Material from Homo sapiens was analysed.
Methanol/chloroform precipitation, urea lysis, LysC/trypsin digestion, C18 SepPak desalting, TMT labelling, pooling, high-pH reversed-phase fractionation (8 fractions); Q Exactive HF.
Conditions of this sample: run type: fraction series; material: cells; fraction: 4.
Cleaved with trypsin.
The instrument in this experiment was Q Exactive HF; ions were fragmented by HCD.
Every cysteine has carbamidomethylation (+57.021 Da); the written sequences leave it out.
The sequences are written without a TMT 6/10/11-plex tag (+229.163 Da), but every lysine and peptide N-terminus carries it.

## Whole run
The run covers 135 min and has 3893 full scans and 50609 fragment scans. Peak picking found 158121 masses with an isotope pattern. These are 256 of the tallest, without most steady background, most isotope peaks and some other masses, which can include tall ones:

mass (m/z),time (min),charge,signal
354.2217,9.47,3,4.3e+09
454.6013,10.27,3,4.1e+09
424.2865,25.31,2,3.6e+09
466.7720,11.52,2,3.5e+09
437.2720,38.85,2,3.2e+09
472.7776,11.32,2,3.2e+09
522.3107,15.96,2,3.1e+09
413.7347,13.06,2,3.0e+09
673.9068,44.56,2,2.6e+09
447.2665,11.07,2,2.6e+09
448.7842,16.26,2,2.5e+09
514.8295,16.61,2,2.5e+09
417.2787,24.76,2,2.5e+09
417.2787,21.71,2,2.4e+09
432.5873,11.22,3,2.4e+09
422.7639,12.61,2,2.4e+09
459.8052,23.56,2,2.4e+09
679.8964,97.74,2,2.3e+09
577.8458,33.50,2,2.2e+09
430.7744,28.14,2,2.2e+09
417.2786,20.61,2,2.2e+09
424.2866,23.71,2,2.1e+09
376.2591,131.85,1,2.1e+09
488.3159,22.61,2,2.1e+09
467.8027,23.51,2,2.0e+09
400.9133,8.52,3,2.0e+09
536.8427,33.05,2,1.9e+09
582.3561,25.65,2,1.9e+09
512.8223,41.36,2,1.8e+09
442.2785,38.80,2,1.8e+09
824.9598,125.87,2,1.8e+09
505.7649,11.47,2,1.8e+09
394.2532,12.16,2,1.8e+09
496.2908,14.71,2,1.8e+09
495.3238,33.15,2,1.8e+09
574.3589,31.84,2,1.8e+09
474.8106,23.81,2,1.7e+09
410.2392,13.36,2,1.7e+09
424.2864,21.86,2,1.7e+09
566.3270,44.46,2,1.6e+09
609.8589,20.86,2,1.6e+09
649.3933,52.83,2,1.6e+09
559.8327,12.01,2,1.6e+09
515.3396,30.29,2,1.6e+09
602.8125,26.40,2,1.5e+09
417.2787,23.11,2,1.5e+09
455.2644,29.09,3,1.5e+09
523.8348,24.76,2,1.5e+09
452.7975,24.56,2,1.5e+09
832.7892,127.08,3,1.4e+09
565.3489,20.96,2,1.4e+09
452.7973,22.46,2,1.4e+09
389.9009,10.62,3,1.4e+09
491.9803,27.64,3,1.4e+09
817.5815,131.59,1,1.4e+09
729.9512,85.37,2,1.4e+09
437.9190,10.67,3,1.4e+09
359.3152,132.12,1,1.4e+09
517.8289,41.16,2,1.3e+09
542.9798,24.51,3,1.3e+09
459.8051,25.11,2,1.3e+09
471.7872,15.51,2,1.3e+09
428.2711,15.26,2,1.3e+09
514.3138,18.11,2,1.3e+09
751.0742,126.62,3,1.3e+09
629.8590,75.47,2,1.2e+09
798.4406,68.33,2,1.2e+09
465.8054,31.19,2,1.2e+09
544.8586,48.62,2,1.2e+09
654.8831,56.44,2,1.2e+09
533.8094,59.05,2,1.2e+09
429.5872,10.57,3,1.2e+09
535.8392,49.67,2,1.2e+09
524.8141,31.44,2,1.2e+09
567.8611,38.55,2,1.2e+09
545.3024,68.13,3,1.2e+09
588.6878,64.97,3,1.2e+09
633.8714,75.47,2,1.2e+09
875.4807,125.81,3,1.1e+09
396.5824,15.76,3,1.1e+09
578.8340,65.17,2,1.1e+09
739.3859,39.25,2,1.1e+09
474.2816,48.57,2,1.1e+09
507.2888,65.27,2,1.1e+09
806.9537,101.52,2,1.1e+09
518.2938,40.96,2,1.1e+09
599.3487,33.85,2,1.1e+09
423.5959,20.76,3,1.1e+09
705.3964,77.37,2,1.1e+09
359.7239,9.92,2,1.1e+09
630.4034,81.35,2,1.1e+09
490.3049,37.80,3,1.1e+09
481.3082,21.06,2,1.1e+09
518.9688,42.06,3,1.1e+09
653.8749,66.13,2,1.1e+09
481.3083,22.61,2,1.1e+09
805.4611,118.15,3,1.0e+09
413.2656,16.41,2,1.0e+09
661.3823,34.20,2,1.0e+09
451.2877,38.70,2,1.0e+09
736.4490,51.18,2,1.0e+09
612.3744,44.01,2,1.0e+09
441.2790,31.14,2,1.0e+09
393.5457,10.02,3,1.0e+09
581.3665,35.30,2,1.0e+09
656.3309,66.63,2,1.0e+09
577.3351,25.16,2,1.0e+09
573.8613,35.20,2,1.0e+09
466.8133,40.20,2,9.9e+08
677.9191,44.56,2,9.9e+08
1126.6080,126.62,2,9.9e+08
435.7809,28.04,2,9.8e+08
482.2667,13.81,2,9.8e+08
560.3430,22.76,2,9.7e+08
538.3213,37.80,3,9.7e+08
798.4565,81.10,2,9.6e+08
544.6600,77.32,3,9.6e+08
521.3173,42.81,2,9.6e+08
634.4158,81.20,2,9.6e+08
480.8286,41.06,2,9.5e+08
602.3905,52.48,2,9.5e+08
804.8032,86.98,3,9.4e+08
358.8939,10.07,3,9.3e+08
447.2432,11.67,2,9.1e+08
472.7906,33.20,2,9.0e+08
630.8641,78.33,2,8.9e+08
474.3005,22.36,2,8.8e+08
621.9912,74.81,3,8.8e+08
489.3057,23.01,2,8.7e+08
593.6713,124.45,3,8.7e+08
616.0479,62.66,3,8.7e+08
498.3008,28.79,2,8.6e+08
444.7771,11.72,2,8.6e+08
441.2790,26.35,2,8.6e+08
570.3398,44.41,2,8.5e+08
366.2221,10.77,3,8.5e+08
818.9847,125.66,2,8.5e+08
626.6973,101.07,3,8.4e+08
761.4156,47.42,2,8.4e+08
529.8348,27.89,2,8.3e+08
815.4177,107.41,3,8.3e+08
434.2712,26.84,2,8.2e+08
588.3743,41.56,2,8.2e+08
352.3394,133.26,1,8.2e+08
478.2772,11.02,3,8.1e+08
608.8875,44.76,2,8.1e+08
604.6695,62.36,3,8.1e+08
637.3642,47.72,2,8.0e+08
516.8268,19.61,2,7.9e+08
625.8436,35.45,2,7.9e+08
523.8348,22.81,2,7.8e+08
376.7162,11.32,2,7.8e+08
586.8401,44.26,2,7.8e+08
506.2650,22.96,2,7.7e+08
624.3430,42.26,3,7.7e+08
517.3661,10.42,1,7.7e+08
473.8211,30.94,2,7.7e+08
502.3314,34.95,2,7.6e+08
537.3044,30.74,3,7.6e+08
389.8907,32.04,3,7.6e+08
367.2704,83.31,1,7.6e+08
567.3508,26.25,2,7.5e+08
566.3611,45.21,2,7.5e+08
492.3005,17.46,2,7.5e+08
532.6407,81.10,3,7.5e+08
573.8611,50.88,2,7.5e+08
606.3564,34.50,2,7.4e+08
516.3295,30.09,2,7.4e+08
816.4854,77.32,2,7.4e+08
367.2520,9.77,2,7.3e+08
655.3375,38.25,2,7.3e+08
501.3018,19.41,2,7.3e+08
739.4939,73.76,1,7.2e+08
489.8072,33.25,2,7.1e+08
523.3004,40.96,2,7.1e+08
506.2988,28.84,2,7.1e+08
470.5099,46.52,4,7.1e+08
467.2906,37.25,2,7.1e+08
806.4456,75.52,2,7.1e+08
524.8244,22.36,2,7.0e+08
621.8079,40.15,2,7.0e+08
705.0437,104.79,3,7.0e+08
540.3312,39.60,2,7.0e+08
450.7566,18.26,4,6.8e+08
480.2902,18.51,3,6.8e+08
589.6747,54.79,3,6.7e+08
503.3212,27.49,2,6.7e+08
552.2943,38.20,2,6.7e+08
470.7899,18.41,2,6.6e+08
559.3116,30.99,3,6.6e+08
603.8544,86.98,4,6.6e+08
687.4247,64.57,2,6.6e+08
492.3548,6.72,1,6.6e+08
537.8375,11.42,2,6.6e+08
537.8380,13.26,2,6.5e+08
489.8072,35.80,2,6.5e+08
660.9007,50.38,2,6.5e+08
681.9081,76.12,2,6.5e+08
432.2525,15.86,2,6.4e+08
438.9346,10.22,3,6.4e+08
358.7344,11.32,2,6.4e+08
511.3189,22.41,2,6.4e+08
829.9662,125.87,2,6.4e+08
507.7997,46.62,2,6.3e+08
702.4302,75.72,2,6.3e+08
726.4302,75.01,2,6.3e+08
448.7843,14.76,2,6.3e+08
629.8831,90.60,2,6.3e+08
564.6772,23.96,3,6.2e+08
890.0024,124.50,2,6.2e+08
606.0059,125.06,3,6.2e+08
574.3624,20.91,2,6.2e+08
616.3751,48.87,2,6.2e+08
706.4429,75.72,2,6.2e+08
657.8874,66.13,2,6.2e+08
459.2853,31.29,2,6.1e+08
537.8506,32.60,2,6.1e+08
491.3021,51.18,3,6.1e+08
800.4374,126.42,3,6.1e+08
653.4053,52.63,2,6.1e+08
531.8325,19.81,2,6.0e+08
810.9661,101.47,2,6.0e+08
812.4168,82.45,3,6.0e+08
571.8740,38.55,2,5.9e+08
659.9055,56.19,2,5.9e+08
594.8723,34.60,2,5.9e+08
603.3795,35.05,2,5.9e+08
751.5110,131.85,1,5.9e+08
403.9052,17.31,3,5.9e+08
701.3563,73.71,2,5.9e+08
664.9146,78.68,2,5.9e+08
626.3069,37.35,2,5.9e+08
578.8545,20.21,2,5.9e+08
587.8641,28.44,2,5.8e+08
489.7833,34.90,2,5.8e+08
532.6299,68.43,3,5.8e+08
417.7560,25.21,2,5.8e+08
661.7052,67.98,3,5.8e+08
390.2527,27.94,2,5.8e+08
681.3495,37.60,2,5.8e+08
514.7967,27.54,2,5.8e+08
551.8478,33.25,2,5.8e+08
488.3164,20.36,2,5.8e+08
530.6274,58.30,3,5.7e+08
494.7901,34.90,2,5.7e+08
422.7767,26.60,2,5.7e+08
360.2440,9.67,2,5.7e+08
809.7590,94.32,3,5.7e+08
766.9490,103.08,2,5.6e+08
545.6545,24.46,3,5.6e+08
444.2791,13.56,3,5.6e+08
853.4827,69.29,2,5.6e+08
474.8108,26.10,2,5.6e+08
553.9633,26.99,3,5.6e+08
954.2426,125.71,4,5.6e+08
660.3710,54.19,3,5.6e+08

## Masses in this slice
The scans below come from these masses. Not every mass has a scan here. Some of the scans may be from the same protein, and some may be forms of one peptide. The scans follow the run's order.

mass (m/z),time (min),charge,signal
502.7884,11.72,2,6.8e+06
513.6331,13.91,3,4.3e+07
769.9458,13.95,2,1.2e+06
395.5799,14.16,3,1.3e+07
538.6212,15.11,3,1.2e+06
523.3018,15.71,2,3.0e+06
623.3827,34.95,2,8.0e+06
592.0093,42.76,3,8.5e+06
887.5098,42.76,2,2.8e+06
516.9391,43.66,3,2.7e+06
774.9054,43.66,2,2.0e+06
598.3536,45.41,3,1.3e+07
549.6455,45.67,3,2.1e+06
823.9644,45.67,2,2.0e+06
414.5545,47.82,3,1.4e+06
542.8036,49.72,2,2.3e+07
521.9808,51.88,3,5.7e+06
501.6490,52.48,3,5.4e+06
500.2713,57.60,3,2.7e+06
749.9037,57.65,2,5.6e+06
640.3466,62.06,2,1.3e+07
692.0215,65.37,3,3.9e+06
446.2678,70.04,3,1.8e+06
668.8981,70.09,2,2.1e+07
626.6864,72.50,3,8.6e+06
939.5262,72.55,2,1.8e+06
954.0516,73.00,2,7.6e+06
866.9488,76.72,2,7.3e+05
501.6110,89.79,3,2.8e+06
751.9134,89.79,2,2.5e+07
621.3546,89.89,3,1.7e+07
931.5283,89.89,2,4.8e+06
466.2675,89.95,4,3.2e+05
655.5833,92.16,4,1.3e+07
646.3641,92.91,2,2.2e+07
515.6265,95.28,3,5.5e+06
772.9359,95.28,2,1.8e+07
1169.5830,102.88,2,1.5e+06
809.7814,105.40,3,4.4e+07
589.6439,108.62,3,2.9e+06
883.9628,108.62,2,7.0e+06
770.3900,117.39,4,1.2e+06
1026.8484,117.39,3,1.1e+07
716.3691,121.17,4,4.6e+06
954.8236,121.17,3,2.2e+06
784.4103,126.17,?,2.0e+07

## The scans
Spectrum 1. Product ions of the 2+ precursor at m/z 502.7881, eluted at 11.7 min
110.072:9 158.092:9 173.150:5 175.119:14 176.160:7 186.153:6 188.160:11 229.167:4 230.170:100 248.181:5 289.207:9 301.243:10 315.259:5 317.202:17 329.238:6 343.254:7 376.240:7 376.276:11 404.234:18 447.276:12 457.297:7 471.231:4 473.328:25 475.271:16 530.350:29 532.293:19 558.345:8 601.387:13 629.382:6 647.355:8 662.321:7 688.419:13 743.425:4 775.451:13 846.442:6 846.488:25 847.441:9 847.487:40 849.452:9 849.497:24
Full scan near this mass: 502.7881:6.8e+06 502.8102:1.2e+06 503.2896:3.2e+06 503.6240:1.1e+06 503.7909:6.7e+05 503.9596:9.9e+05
Sequence: INTANSR (99%)
From: Integrator complex subunit 13 (INTS13, Q9NVM9)
Annotated peaks:
175.119,y1
662.321,y6
343.254,b1
457.297,b2
558.345,b3
629.382,b4
743.425,b5
158.092,y1-NH3
315.259,a1
530.350,a3
601.387,a4
230.170,tag ion

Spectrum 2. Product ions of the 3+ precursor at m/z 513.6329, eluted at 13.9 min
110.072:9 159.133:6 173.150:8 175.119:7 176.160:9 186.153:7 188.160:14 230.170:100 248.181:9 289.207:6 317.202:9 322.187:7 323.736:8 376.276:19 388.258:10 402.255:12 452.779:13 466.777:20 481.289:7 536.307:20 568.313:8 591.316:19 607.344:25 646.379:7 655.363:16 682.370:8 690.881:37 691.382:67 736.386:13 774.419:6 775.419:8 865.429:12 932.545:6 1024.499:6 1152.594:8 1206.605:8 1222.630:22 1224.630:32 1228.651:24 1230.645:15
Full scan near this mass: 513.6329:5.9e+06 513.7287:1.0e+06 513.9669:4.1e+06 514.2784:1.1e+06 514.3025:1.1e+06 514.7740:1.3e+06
Sequence: SKEEACK (99%)
From: Trifunctional purine biosynthetic protein adenosine-3 (GART, P22102)
Annotated peaks:
376.276,y1
536.307,y2
607.344,y3
736.386,y4
865.429,y5
317.202,b1
402.255,b3^2+
932.545,b4
466.777,b4^2+
289.207,a1
230.170,tag ion

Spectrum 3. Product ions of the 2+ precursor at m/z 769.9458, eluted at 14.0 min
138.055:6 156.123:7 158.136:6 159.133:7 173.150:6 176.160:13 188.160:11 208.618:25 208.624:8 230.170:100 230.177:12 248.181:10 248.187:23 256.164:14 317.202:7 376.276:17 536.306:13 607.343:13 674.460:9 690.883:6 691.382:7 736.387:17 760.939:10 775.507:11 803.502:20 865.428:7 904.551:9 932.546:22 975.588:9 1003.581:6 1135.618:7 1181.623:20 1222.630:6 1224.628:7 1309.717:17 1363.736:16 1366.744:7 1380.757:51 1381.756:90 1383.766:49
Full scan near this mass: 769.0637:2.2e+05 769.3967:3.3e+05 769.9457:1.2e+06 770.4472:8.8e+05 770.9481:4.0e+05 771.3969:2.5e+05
The same neutral mass as scan 2, at another charge and at about the same time. The peaks in common include that scan's b1, b4, y1, y2, y3, y4 and y5.
Sequence: SKEEACK (99%)
From: Trifunctional purine biosynthetic protein adenosine-3 (GART, P22102)
Annotated peaks:
376.276,y1
536.306,y2
607.343,y3
736.387,y4
865.428,y5
317.202,b1
674.460,b2
803.502,b3
932.546,b4
1003.581,b5
775.507,a3
904.551,a4
975.588,a5
760.939,p-H2O^2+
230.170,tag ion

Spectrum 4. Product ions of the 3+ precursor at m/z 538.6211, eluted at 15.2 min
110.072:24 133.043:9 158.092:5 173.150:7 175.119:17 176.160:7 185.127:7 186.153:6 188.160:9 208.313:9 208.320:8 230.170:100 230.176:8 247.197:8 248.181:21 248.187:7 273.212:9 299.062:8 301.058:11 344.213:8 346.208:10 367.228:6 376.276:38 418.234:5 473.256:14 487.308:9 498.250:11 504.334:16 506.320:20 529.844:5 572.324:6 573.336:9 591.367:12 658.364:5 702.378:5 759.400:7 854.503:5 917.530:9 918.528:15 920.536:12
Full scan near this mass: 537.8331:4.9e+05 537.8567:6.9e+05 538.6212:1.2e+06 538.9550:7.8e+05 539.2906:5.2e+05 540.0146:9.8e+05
Sequence: RGFEGSCSQK (90%)
From: 17S U2 SnRNP complex component HTATSF1 (HTATSF1, O43719)
Annotated peaks:
376.276,y1
504.334,y2
591.367,y3
487.308,y2-NH3
573.336,b3-NH3
702.378,b4-NH3
759.400,b5-NH3
133.043,imm C(cam)
230.170,tag ion

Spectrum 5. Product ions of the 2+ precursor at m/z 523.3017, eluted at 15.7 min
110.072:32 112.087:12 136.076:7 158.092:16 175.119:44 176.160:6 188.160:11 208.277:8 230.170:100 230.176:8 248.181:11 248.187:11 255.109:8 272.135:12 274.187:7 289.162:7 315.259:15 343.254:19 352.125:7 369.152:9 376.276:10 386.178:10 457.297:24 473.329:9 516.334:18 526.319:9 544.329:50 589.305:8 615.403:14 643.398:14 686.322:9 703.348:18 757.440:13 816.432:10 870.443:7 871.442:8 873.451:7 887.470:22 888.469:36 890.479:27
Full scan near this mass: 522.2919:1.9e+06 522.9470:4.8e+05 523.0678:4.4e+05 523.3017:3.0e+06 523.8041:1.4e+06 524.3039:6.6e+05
Sequence: LNSVNNR (99%)
From: Integrator complex subunit 13 (INTS13, Q9NVM9)
Annotated peaks:
175.119,y1
289.162,y2
589.305,y5
703.348,y6
343.254,b1
457.297,b2
544.329,b3
643.398,b4
757.440,b5
158.092,y1-NH3
272.135,y2-NH3
386.178,y3-NH3
686.322,y6-NH3
526.319,b3-H2O
315.259,a1
516.334,a3
615.403,a4
112.087,imm R-NH3
230.170,tag ion

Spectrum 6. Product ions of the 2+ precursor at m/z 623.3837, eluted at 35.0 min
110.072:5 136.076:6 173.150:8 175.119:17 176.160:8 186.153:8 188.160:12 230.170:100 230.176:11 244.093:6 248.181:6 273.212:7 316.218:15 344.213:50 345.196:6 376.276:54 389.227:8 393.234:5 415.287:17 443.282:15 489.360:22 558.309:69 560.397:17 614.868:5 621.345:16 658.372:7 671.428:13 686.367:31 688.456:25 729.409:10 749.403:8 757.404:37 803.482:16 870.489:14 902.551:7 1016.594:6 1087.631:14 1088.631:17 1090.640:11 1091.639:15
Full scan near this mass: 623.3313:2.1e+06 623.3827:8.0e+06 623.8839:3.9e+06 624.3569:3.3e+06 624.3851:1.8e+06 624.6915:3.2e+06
Sequence: NVDQAIK (99%)
From: Microtubule-actin cross-linking factor 1, isoforms 1/2/3/4/5 (MACF1, Q9UPN3)
Annotated peaks:
376.276,y1
489.360,y2
560.397,y3
688.456,y4
803.482,y5
902.551,y6
344.213,b1
443.282,b2
558.309,b3
686.367,b4
757.404,b5
870.489,b6
671.428,y4-NH3
316.218,a1
415.287,a2
658.372,a4
729.409,a5
614.868,p-NH3^2+
244.093,int(DQ)
230.170,tag ion

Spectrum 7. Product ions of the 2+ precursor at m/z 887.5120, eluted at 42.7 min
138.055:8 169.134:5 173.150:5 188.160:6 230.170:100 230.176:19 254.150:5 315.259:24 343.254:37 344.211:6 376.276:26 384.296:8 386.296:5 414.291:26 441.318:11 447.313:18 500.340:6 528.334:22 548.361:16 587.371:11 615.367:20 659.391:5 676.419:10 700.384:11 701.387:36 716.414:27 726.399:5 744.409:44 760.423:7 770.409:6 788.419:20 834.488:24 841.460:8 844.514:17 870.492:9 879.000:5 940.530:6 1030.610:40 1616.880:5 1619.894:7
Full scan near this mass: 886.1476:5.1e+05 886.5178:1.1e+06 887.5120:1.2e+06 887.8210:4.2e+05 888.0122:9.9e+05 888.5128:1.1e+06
Sequence: LANSEPVGTQTAK (99%)
From: Microtubule-actin cross-linking factor 1, isoforms 1/2/3/4/5 (MACF1, Q9UPN3)
Annotated peaks:
376.276,y1
447.313,y2
548.361,y3
676.419,y4
834.488,y6
1030.610,y8
343.254,b1
414.291,b2
528.334,b3
615.367,b4
744.409,b5
841.460,b6
940.530,b7
659.391,y4-NH3
726.399,b5-H2O
315.259,a1
386.296,a2
500.340,a3
587.371,a4
716.414,a5
879.000,p-NH3^2+
254.150,int(PVG)
230.170,tag ion

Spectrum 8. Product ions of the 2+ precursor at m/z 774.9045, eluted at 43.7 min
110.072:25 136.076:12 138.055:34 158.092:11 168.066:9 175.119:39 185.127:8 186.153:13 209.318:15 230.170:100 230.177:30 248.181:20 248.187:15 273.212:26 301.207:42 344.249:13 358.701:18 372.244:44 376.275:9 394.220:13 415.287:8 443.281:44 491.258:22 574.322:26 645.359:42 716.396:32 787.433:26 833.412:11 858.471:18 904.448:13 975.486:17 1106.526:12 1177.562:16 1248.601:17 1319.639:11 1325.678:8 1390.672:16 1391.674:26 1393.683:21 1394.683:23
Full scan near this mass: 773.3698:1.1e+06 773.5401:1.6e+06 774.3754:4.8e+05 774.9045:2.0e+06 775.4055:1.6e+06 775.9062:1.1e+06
Sequence: AAAMAAAAAETSQR (99%)
From: NEDD4 family-interacting protein 2 (NDFIP2, Q9NV92)
Annotated peaks:
175.119,y1
491.258,y4
833.412,y8
904.448,y9
975.486,y10
1106.526,y11
1177.562,y12
1248.601,y13
301.207,b1
372.244,b2
443.281,b3
574.322,b4
645.359,b5
716.396,b6
787.433,b7
858.471,b8
158.092,y1-NH3
273.212,a1
344.249,a2
415.287,a3
230.170,tag ion

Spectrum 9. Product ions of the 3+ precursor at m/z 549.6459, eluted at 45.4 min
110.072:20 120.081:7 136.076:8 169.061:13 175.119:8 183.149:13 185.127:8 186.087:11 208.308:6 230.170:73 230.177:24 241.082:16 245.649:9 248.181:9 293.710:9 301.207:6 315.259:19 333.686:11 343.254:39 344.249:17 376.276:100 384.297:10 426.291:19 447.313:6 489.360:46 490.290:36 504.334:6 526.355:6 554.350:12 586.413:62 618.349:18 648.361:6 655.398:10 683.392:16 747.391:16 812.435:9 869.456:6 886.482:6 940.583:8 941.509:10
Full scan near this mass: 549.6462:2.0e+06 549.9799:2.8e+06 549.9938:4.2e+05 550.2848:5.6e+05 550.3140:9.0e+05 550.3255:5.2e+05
Sequence: IM(+15.99)QEEGQPLK (99%)
From: PAT complex subunit CCDC47 (CCDC47, Q96A33)
Annotated peaks:
376.276,y1
489.360,y2
586.413,y3
293.710,y3^2+
343.254,b1
490.290,b2
618.349,b3
747.391,b4
426.291,b2-CH4SO
554.350,b3-CH4SO
683.392,b4-CH4SO
812.435,b5-CH4SO
869.456,b6-CH4SO
315.259,a1
186.087,int(GQ)
230.170,tag ion

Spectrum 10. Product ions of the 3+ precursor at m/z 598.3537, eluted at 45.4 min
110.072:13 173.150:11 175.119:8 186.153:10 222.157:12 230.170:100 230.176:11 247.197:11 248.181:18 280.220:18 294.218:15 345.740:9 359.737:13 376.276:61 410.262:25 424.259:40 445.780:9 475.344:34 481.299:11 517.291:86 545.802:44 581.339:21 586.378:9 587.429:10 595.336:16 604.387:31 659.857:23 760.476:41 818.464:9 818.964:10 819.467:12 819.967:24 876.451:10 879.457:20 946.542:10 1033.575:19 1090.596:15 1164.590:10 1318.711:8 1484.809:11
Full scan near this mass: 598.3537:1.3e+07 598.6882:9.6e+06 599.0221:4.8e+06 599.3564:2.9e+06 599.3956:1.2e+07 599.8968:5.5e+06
Sequence: KMEADGVEVK (99%)
From: Protein Red (IK, Q13123)
Annotated peaks:
376.276,y1
475.344,y2
604.387,y3
760.476,y5
946.542,y7
587.429,b1
294.218,b1^2+
359.737,b2^2+
424.259,b3^2+
1033.575,b5
517.291,b5^2+
1090.596,b6
545.802,b6^2+
595.336,b7^2+
1318.711,b8
659.857,b8^2+
586.378,y3-H2O
230.170,tag ion

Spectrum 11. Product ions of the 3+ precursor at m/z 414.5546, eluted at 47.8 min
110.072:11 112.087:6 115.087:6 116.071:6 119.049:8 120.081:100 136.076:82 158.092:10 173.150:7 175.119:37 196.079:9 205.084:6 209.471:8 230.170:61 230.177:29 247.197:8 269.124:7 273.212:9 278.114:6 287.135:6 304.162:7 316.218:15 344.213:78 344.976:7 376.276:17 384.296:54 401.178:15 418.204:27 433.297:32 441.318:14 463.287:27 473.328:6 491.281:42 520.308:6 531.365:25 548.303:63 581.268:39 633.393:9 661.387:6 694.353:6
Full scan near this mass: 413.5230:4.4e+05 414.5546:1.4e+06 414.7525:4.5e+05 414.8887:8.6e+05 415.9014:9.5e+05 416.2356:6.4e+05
Sequence: NFGLYNER (99%)
From: Aspartate aminotransferase, cytoplasmic (GOT1, P17174)
Annotated peaks:
175.119,y1
304.162,y2
418.204,y3
581.268,y4
694.353,y5
344.213,b1
491.281,b2
548.303,b3
661.387,b4
158.092,y1-NH3
287.135,y2-NH3
401.178,y3-NH3
316.218,a1
463.287,a2
520.308,a3
633.393,a4
278.114,int(YN)
112.087,imm R-NH3
120.081,imm F
136.076,imm Y
230.170,tag ion

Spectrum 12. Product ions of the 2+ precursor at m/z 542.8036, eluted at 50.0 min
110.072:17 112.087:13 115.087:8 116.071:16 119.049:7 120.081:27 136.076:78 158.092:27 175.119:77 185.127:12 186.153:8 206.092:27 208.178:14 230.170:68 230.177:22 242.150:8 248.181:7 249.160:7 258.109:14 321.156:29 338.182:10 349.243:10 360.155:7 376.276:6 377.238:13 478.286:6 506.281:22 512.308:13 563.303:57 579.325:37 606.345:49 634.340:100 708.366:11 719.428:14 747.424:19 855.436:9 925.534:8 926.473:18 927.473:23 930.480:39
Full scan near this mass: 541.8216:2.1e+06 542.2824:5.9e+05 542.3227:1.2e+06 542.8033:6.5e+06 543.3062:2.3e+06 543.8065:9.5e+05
Sequence: FEGAIYR (99%)
From: Trifunctional purine biosynthetic protein adenosine-3 (GART, P22102)
Annotated peaks:
175.119,y1
338.182,y2
579.325,y5
708.366,y6
377.238,b1
506.281,b2
563.303,b3
634.340,b4
747.424,b5
158.092,y1-NH3
321.156,y2-NH3
349.243,a1
478.286,a2
606.345,a4
719.428,a5
185.127,int(AI)
242.150,int(GAI)
258.109,int(EGA)
112.087,imm R-NH3
120.081,imm F
136.076,imm Y
230.170,tag ion

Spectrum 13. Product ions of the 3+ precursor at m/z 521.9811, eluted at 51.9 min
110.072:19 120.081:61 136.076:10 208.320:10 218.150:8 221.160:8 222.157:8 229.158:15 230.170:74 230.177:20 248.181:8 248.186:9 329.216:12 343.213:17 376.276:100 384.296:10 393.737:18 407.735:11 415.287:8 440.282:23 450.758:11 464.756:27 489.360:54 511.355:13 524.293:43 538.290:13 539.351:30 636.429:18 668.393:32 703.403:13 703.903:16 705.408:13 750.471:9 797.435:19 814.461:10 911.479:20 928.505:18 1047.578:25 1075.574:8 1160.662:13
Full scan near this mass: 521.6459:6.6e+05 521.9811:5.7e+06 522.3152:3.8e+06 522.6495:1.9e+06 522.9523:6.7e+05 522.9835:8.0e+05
Sequence: ARVEENFLK (99%)
From: PAT complex subunit CCDC47 (CCDC47, Q96A33)
Annotated peaks:
376.276,y1
489.360,y2
636.429,y3
750.471,y4
229.158,b2^2+
343.213,b4^2+
814.461,b5
407.735,b5^2+
928.505,b6
464.756,b6^2+
1075.574,b7
538.290,b7^2+
440.282,b2-NH3
539.351,b3-NH3
668.393,b4-NH3
797.435,b5-NH3
911.479,b6-NH3
1047.578,a7
120.081,imm F
230.170,tag ion

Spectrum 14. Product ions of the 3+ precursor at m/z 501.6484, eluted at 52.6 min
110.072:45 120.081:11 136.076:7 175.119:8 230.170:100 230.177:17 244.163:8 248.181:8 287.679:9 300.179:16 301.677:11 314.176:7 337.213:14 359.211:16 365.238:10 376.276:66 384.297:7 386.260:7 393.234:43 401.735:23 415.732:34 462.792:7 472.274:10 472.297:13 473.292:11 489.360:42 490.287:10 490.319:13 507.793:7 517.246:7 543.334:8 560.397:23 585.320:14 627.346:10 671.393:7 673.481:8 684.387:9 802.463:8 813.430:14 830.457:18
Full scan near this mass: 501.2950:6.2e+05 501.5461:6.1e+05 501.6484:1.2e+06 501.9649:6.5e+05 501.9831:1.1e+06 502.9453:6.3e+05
Sequence: RESVELALK (99%)
From: 17S U2 SnRNP complex component HTATSF1 (HTATSF1, O43719)
Annotated peaks:
376.276,y1
489.360,y2
560.397,y3
673.481,y4
301.677,b3^2+
830.457,b5
415.732,b5^2+
472.274,b6^2+
507.793,b7^2+
585.320,b3-NH3
684.387,b4-NH3
813.430,b5-NH3
802.463,a5
230.170,tag ion

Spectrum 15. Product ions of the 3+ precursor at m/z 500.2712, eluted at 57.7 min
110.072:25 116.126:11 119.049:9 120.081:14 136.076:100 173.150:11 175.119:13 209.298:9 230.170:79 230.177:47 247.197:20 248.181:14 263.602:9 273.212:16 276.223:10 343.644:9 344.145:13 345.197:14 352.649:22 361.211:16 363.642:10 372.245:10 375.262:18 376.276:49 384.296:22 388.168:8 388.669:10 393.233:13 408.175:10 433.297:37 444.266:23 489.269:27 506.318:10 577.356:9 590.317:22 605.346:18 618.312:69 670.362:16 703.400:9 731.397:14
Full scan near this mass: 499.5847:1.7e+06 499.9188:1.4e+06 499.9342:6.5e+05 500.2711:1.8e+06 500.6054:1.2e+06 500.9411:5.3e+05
Sequence: MQELYGDGK (99%)
From: 17S U2 SnRNP complex component HTATSF1 (HTATSF1, O43719)
Annotated peaks:
376.276,y1
433.297,y2
605.346,y4
361.211,b1
489.269,b2
618.312,b3
731.397,b4
590.317,a3
703.400,a4
136.076,imm Y
230.170,tag ion

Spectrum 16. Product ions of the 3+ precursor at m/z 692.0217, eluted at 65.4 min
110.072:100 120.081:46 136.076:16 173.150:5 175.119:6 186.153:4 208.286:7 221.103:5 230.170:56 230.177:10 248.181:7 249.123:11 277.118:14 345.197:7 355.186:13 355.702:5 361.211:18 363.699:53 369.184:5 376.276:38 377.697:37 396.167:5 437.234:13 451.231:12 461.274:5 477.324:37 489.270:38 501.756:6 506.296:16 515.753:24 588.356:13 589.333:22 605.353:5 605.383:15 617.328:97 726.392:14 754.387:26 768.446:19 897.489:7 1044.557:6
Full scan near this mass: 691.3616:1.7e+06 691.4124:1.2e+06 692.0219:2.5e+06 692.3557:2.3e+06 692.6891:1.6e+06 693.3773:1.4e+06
Sequence: MQQHFEFEYQTK (99%)
From: Asparagine synthetase [glutamine-hydrolyzing] (ASNS, P08243)
Annotated peaks:
376.276,y1
477.324,y2
605.383,y3
768.446,y4
897.489,y5
1044.557,y6
361.211,b1
489.270,b2
617.328,b3
754.387,b4
377.697,b4^2+
451.231,b5^2+
515.753,b6^2+
588.356,y3-NH3
369.184,b4-NH3^2+
461.274,a2
589.333,a3
726.392,a4
249.123,int(FE-CO)
277.118,int(FE)
110.072,imm H
120.081,imm F
136.076,imm Y
230.170,tag ion

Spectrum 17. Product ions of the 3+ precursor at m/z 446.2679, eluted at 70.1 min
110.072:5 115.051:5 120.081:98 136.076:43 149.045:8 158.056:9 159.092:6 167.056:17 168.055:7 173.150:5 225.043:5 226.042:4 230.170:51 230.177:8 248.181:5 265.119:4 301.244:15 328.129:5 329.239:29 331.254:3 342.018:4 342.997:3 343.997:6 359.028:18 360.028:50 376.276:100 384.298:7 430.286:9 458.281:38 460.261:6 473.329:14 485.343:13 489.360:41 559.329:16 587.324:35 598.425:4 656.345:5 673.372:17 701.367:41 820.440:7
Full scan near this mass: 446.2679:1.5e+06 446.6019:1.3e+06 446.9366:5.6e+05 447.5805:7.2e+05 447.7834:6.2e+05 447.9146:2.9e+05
Against scan 13, the neutral mass is about 227.14 Da lighter. The peaks in common include scan 13's y1 and y2. Moved by the same mass: scan 13's b5 to 587.324 (b3 here), b6 to 701.367 (b4 here).
Sequence: VEENFLK (95%)
From: PAT complex subunit CCDC47 (CCDC47, Q96A33)
Annotated peaks:
376.276,y1
489.360,y2
329.239,b1
458.281,b2
587.324,b3
701.367,b4
301.244,a1
430.286,a2
559.329,a3
673.372,a4
120.081,imm F
230.170,tag ion

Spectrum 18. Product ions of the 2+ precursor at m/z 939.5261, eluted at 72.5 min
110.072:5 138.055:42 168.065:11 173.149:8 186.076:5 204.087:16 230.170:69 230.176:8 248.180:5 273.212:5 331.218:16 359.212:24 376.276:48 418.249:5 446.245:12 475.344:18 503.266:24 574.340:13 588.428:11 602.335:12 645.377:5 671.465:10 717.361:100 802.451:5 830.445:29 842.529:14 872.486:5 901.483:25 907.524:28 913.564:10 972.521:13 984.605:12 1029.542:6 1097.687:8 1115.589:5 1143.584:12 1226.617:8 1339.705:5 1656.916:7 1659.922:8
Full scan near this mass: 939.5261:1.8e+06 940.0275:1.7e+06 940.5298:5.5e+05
Sequence: ESGVDIAAGNM(+15.99)LVK (99%)
From: Trifunctional purine biosynthetic protein adenosine-3 (GART, P22102)
Annotated peaks:
376.276,y1
475.344,y2
588.428,y3
359.212,b1
446.245,b2
503.266,b3
602.335,b4
717.361,b5
830.445,b6
901.483,b7
972.521,b8
1029.542,b9
1143.584,b10
671.465,y4-CH4SO
842.529,y6-CH4SO
913.564,y7-CH4SO
984.605,y8-CH4SO
1097.687,y9-CH4SO
1226.617,b11-CH4SO
1339.705,b12-CH4SO
331.218,a1
418.249,a2
574.340,a4
802.451,a6
1115.589,a10
907.524,p-CH4SO^2+
230.170,tag ion

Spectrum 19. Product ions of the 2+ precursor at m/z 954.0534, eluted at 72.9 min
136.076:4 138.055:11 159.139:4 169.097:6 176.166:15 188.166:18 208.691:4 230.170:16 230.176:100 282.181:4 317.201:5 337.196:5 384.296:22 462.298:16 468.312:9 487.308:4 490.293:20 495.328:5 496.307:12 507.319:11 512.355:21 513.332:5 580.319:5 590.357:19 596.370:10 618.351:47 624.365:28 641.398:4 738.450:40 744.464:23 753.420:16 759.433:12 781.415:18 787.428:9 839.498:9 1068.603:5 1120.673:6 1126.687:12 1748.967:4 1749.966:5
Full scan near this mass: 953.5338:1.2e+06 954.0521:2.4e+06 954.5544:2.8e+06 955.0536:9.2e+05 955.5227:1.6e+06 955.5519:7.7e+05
Sequence: none found

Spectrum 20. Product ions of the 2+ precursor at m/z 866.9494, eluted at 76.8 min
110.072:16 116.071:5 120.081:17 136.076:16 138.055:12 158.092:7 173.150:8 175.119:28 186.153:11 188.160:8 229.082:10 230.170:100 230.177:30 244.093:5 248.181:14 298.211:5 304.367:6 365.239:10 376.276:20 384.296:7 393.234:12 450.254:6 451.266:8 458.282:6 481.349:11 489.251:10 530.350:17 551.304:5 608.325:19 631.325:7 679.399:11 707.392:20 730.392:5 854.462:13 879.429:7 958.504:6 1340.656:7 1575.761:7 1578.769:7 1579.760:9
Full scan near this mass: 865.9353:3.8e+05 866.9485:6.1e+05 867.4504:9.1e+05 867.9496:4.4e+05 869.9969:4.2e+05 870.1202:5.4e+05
Sequence: YGTGVFGQNEYLR (99%)
From: Protein C1orf43 (C1orf43, Q9BWL3)
Annotated peaks:
175.119,y1
451.266,y3
879.429,y7
1340.656,y12
393.234,b1
450.254,b2
551.304,b3
608.325,b4
707.392,b5
854.462,b6
158.092,y1-NH3
365.239,a1
679.399,a5
120.081,imm F
136.076,imm Y
230.170,tag ion

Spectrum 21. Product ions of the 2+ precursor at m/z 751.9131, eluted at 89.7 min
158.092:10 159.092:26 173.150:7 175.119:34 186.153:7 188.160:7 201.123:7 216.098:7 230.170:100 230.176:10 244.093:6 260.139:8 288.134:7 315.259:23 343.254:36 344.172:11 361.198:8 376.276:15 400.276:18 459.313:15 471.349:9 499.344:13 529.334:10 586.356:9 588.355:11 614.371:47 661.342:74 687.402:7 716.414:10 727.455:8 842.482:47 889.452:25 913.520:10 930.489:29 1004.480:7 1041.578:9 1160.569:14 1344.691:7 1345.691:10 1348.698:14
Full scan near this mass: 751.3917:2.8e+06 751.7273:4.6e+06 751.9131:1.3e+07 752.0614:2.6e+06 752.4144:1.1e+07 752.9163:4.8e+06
Sequence: LGVDLDAQTWR (99%)
From: Trifunctional purine biosynthetic protein adenosine-3 (GART, P22102)
Annotated peaks:
175.119,y1
361.198,y2
661.342,y5
889.452,y7
1004.480,y8
1160.569,y10
343.254,b1
400.276,b2
499.344,b3
614.371,b4
727.455,b5
842.482,b6
913.520,b7
1041.578,b8
158.092,y1-NH3
344.172,y2-NH3
315.259,a1
471.349,a3
260.139,int(TW-CO)
288.134,int(TW)
159.092,imm W
230.170,tag ion

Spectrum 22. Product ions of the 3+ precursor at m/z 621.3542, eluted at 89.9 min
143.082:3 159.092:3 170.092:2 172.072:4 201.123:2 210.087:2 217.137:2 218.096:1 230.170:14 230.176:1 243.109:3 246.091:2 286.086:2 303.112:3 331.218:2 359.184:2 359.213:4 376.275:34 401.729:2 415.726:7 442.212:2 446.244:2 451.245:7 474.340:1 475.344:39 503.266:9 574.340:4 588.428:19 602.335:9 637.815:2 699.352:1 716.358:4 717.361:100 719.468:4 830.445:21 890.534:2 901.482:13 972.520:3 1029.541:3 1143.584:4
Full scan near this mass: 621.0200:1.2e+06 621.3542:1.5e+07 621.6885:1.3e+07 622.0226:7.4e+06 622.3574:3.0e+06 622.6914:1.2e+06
Against scan 18, the neutral mass is about 16.00 Da lighter. Shared peaks include scan 18's b6, b7, b8, b9, b10, y1, y2 and y3.
Sequence: ESGVDIAAGNMLVK (99%)
From: Trifunctional purine biosynthetic protein adenosine-3 (GART, P22102)
Annotated peaks:
376.275,y1
475.344,y2
588.428,y3
719.468,y4
890.534,y6
359.213,b1
446.244,b2
503.266,b3
602.335,b4
717.361,b5
830.445,b6
901.482,b7
972.520,b8
1029.541,b9
1143.584,b10
699.352,b5-H2O
331.218,a1
574.340,a4
143.082,int(AA)
172.072,int(GN)
218.096,int(NM-CO)
243.109,int(AGN)
246.091,int(NM)
303.112,int(GNM)
230.170,tag ion

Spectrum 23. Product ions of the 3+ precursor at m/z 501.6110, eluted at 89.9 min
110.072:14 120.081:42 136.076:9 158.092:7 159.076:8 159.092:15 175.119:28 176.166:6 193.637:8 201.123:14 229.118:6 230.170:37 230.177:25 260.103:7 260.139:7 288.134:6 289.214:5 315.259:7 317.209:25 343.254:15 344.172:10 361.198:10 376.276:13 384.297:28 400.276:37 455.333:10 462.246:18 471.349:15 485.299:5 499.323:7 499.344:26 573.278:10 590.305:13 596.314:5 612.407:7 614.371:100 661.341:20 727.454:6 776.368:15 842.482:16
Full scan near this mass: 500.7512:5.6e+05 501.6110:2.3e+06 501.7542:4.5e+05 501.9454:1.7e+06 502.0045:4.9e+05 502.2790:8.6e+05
The same neutral mass as scan 21, in a different charge state and at about the same time. The peaks in common include scan 21's b2, b3, b4, b5, b6, y1, y2 and y5.
Sequence: LGVDLDAQTWR (99%)
From: Trifunctional purine biosynthetic protein adenosine-3 (GART, P22102)
Annotated peaks:
175.119,y1
361.198,y2
462.246,y3
590.305,y4
661.341,y5
776.368,y6
343.254,b1
400.276,b2
499.344,b3
614.371,b4
727.454,b5
842.482,b6
158.092,y1-NH3
344.172,y2-NH3
573.278,y4-NH3
315.259,a1
471.349,a3
201.123,int(DL-CO)
229.118,int(DL)
260.139,int(TW-CO)
288.134,int(TW)
159.092,imm W
230.170,tag ion

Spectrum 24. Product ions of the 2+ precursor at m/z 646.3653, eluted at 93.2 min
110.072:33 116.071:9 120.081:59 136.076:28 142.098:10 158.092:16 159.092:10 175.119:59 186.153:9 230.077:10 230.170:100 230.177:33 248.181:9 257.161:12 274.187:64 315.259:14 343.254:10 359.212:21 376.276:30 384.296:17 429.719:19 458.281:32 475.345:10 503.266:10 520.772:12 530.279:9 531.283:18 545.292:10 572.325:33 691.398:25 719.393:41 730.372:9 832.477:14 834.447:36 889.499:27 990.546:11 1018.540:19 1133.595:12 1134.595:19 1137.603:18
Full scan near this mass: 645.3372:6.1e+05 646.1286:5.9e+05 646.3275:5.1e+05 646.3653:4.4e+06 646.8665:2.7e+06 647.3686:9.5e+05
Sequence: LDNFLGEVR (99%)
From: Microtubule-actin cross-linking factor 1, isoforms 1/2/3/4/5 (MACF1, Q9UPN3)
Annotated peaks:
175.119,y1
274.187,y2
834.447,y7
343.254,b1
458.281,b2
572.325,b3
719.393,b4
832.477,b5
889.499,b6
1018.540,b7
158.092,y1-NH3
257.161,y2-NH3
315.259,a1
691.398,a4
990.546,a7
230.077,int(DN)
120.081,imm F
230.170,tag ion

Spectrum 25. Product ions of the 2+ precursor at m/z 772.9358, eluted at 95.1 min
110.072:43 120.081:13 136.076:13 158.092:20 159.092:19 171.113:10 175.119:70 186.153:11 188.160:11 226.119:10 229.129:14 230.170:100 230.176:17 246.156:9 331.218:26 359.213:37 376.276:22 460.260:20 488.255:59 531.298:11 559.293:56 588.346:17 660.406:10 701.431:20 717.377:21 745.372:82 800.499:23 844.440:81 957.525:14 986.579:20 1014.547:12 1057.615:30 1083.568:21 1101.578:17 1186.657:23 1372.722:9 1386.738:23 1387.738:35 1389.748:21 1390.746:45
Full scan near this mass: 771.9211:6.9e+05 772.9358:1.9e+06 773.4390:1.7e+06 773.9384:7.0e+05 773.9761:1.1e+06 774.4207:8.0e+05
Sequence: EEAWVIGSVVAR (99%)
From: Trifunctional purine biosynthetic protein adenosine-3 (GART, P22102)
Annotated peaks:
175.119,y1
246.156,y2
588.346,y6
701.431,y7
800.499,y8
986.579,y9
1057.615,y10
1186.657,y11
359.213,b1
488.255,b2
559.293,b3
745.372,b4
844.440,b5
957.525,b6
1014.547,b7
1101.578,b8
158.092,y1-NH3
229.129,y2-NH3
1083.568,b8-H2O
331.218,a1
460.260,a2
531.298,a3
717.377,a4
171.113,int(IG)
159.092,imm W
230.170,tag ion

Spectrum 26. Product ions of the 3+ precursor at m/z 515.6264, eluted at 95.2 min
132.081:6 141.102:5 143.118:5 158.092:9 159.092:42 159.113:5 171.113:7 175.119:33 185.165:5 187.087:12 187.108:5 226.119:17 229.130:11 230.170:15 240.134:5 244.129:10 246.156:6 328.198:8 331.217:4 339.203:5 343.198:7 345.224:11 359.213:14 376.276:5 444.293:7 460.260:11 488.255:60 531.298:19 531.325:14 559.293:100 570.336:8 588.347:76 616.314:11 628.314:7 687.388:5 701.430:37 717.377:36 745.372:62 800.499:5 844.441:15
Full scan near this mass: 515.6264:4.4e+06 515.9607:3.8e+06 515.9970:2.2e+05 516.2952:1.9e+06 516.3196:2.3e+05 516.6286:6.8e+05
The same neutral mass as scan 25, in a different charge state and at about the same time. Shared peaks include that scan's b3, b4, b5, y1, y2, y6, y7 and y8.
Sequence: EEAWVIGSVVAR (99%)
From: Trifunctional purine biosynthetic protein adenosine-3 (GART, P22102)
Annotated peaks:
175.119,y1
246.156,y2
345.224,y3
444.293,y4
531.325,y5
588.347,y6
701.430,y7
800.499,y8
359.213,b1
488.255,b2
559.293,b3
745.372,b4
844.441,b5
158.092,y1-NH3
229.130,y2-NH3
328.198,y3-NH3
570.336,y6-H2O
331.217,a1
460.260,a2
531.298,a3
717.377,a4
143.118,int(IG-CO)
159.113,int(SV-CO)
171.113,int(IG)
187.108,int(SV)
226.119,int(GSV-H2O)
244.129,int(GSV)
343.198,int(GSVV)
159.092,imm W
230.170,tag ion

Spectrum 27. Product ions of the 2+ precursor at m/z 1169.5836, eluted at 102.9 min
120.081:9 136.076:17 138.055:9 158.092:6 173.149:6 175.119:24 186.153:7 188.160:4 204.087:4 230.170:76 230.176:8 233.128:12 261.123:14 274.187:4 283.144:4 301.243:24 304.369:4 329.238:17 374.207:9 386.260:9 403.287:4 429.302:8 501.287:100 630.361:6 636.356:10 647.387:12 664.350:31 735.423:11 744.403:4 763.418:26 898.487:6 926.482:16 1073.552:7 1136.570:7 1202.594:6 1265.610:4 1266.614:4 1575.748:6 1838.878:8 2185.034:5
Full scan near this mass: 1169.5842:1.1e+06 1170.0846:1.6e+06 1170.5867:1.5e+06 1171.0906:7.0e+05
Sequence: VGDYVYFENSSSNPYLVR (99%)
From: Metastasis-associated protein MTA2 (MTA2, O94776)
Annotated peaks:
175.119,y1
274.187,y2
647.387,y5
1136.570,y10
1265.610,y11
1575.748,y13
329.238,b1
386.260,b2
501.287,b3
664.350,b4
763.418,b5
926.482,b6
1073.552,b7
1202.594,b8
158.092,y1-NH3
630.361,y5-NH3
744.403,y6-NH3
301.243,a1
636.356,a4
735.423,a5
898.487,a6
233.128,int(PY-CO)
261.123,int(PY)
374.207,int(PYL)
120.081,imm F
136.076,imm Y
230.170,tag ion
1266.614,y11 13C

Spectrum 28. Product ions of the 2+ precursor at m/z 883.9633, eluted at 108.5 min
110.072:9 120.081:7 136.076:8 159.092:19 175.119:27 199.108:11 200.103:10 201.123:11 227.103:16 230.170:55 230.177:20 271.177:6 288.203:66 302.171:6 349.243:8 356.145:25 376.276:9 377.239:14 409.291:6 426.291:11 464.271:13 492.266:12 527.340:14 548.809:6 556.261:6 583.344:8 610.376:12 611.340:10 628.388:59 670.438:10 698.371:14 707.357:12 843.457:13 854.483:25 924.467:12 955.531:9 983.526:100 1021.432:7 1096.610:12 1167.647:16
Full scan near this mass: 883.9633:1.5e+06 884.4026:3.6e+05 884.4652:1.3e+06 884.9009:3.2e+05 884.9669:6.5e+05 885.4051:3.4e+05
Sequence: FSFSPEPTLEDIR (99%)
From: dCTP pyrophosphatase 1 (DCTPP1, Q9H773)
Annotated peaks:
175.119,y1
288.203,y2
843.457,y7
377.239,b1
464.271,b2
611.340,b3
698.371,b4
924.467,b6
271.177,y2-NH3
349.243,a1
583.344,a3
556.261,int(PTLED)
120.081,imm F
230.170,tag ion

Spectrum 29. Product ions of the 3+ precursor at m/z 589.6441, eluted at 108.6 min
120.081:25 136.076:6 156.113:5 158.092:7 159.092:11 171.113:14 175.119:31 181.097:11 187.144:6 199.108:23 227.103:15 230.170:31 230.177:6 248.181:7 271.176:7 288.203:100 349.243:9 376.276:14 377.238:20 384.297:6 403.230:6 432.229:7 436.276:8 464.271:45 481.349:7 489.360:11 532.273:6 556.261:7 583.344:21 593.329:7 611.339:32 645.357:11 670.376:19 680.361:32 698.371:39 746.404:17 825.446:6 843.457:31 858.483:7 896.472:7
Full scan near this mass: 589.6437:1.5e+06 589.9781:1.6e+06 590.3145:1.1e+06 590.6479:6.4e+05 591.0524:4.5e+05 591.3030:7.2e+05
The same neutral mass as scan 28, at another charge and at about the same time. Shared peaks include that scan's b1, b2, b3, b4, y1, y2 and y7.
Sequence: FSFSPEPTLEDIR (99%)
From: dCTP pyrophosphatase 1 (DCTPP1, Q9H773)
Annotated peaks:
175.119,y1
288.203,y2
403.230,y3
532.273,y4
645.357,y5
746.404,y6
843.457,y7
377.238,b1
464.271,b2
611.339,b3
698.371,b4
158.092,y1-NH3
271.176,y2-NH3
825.446,y7-H2O
593.329,b3-H2O
680.361,b4-H2O
349.243,a1
436.276,a2
583.344,a3
670.376,a4
171.113,int(PT-CO)
181.097,int(PT-H2O)
199.108,int(PT)
227.103,int(PE)
556.261,int(PTLED)
120.081,imm F
230.170,tag ion

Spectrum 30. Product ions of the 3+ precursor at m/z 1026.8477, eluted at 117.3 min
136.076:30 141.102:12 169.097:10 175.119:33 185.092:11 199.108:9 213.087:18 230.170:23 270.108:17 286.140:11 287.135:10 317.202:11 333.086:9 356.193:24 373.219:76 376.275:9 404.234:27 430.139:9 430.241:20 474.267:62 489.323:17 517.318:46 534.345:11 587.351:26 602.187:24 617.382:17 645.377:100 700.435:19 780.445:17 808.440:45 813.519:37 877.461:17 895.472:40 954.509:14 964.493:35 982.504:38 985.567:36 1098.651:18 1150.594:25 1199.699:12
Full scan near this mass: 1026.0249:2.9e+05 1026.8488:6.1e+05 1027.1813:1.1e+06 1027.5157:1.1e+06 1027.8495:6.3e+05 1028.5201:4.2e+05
Sequence: SSLQYSSPAPDGCGDQTLGDLLLTPTR (99%)
From: Trifunctional purine biosynthetic protein adenosine-3 (GART, P22102)
Annotated peaks:
175.119,y1
373.219,y3
474.267,y4
587.351,y5
700.435,y6
813.519,y7
985.567,y9
1098.651,y10
1199.699,y11
317.202,b1
404.234,b2
517.318,b3
645.377,b4
808.440,b5
895.472,b6
982.504,b7
1150.594,b9
356.193,y3-NH3
877.461,b6-H2O
964.493,b7-H2O
489.323,a3
617.382,a4
780.445,a5
954.509,a7
141.102,int(PA-CO)
169.097,int(PA)
185.092,int(SP)
199.108,int(TP)
213.087,int(PD)
270.108,int(PDG)
286.140,int(LGD)
333.086,int(DGC)
430.139,int(PDGC)
602.187,int(PDGCGD)
136.076,imm Y
230.170,tag ion

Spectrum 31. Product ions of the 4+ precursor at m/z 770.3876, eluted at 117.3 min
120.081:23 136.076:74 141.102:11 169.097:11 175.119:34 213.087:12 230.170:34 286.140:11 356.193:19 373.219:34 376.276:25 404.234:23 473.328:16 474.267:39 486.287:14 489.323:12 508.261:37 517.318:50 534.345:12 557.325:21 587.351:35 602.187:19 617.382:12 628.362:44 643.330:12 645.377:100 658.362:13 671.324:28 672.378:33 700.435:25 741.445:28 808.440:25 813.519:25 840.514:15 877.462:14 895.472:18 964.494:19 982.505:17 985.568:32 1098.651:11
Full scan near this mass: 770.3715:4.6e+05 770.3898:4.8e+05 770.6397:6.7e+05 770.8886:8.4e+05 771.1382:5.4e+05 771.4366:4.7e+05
Same neutral mass as scan 30, in a different charge state and at about the same time. The peaks in common include scan 30's y1, y3, y4, y5, y6, y7, y9 and y10.
Sequence: SSLQYSSPAPDGCGDQTLGDLLLTPTR (99%)
From: Trifunctional purine biosynthetic protein adenosine-3 (GART, P22102)
Annotated peaks:
175.119,y1
373.219,y3
474.267,y4
587.351,y5
700.435,y6
813.519,y7
985.568,y9
1098.651,y10
404.234,b2
517.318,b3
645.377,b4
808.440,b5
895.472,b6
982.505,b7
356.193,y3-NH3
877.462,b6-H2O
964.494,b7-H2O
489.323,a3
617.382,a4
141.102,int(PA-CO)
169.097,int(PA)
213.087,int(PD)
286.140,int(LGD)
602.187,int(PDGCGD)
136.076,imm Y
230.170,tag ion

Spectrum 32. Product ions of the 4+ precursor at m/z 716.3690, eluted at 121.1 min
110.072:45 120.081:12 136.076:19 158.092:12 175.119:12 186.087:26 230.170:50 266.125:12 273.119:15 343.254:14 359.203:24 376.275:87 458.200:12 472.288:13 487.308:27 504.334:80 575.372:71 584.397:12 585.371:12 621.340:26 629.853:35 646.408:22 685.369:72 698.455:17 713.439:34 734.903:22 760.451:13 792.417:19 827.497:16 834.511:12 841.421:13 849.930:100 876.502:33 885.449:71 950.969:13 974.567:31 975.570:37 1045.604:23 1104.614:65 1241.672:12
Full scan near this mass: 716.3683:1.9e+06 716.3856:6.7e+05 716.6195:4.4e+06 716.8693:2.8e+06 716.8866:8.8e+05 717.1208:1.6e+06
Sequence: ILQEYVEHQVDDAMMANAAQK (99%)
From: Asparagine synthetase [glutamine-hydrolyzing] (ASNS, P08243)
Annotated peaks:
376.275,y1
504.334,y2
575.372,y3
646.408,y4
760.451,y5
343.254,b1
584.397,b3
713.439,b4
876.502,b5
975.570,b6
1104.614,b7
1241.672,b8
621.340,b8^2+
685.369,b9^2+
734.903,b10^2+
792.417,b11^2+
849.930,b12^2+
885.449,b13^2+
950.969,b14^2+
487.308,y2-NH3
841.421,b12-NH3^2+
158.092,int(AN-CO)
186.087,int(AN)
266.125,int(HQ)
110.072,imm H
136.076,imm Y
230.170,tag ion

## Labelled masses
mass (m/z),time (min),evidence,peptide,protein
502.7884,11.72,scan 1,INTANSR,INTS13
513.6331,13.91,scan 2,SKEEACK,GART
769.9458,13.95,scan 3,SKEEACK,GART
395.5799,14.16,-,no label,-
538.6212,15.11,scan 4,RGFEGSCSQK,HTATSF1
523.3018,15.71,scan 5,LNSVNNR,INTS13
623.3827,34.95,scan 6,NVDQAIK,MACF1
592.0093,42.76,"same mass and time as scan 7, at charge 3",LANSEPVGTQTAK,MACF1
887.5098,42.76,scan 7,LANSEPVGTQTAK,MACF1
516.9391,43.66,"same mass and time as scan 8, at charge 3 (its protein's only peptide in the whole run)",AAAMAAAAAETSQR,NDFIP2 (rests on one peptide)
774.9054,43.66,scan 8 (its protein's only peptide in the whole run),AAAMAAAAAETSQR,NDFIP2 (rests on one peptide)
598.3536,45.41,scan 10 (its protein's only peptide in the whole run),KMEADGVEVK,IK (rests on one peptide)
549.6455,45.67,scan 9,IM(+15.99)QEEGQPLK,CCDC47
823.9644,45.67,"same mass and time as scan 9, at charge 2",IM(+15.99)QEEGQPLK,CCDC47
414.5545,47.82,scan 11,NFGLYNER,GOT1
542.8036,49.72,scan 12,FEGAIYR,GART
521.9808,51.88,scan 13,ARVEENFLK,CCDC47
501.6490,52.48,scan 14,RESVELALK,HTATSF1
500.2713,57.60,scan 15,MQELYGDGK,HTATSF1
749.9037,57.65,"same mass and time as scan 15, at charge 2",MQELYGDGK,HTATSF1
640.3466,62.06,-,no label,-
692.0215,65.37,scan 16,MQQHFEFEYQTK,ASNS
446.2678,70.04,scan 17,VEENFLK,CCDC47
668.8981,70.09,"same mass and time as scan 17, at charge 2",VEENFLK,CCDC47
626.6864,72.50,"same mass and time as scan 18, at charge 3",ESGVDIAAGNM(+15.99)LVK,GART
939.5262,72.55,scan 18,ESGVDIAAGNM(+15.99)LVK,GART
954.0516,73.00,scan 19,no label,-
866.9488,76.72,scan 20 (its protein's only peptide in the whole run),YGTGVFGQNEYLR,C1orf43 (rests on one peptide)
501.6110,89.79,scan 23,LGVDLDAQTWR,GART
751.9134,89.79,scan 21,LGVDLDAQTWR,GART
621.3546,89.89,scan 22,ESGVDIAAGNMLVK,GART
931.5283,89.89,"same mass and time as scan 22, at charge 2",ESGVDIAAGNMLVK,GART
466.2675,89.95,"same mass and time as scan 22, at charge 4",ESGVDIAAGNMLVK,GART
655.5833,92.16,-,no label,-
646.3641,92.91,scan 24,LDNFLGEVR,MACF1
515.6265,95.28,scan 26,EEAWVIGSVVAR,GART
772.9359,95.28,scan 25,EEAWVIGSVVAR,GART
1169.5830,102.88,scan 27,VGDYVYFENSSSNPYLVR,MTA2
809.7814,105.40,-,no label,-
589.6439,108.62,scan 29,FSFSPEPTLEDIR,DCTPP1
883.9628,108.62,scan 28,FSFSPEPTLEDIR,DCTPP1
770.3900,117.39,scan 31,SSLQYSSPAPDGCGDQTLGDLLLTPTR,GART
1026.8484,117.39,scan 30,SSLQYSSPAPDGCGDQTLGDLLLTPTR,GART
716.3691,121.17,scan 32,ILQEYVEHQVDDAMMANAAQK,ASNS
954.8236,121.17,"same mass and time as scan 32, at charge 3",ILQEYVEHQVDDAMMANAAQK,ASNS
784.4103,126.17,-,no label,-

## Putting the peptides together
- Scans 1 and 5: 2 peptides of Integrator complex subunit 13 (INTS13, Q9NVM9). These scans cover residues 661-667 and 676-682 of its 706 residues.
- Scans 2, 3, 12, 18, 21, 22, 23, 25, 26, 30 and 31: 6 peptides of Trifunctional purine biosynthetic protein adenosine-3 (GART, P22102). These scans cover residues 163-169, 412-418, 439-452, 634-660, 698-708 and 758-769 of its 1010 residues.
- Scans 4, 14 and 15: 3 peptides of 17S U2 SnRNP complex component HTATSF1 (HTATSF1, O43719). These scans cover residues 18-26, 191-199 and 474-483 of its 755 residues.
- Scans 6, 7 and 24: 3 peptides of Microtubule-actin cross-linking factor 1, isoforms 1/2/3/4/5 (MACF1, Q9UPN3). These scans cover residues 5476-5488, 5509-5515 and 6631-6639 of its 7388 residues.
- Scans 9, 13 and 17: 3 peptides of PAT complex subunit CCDC47 (CCDC47, Q96A33). These scans cover residues 342-351 and 411-419 of its 483 residues.
- Scans 16 and 32: 2 peptides of Asparagine synthetase [glutamine-hydrolyzing] (ASNS, P08243). These scans cover residues 84-95 and 484-504 of its 561 residues.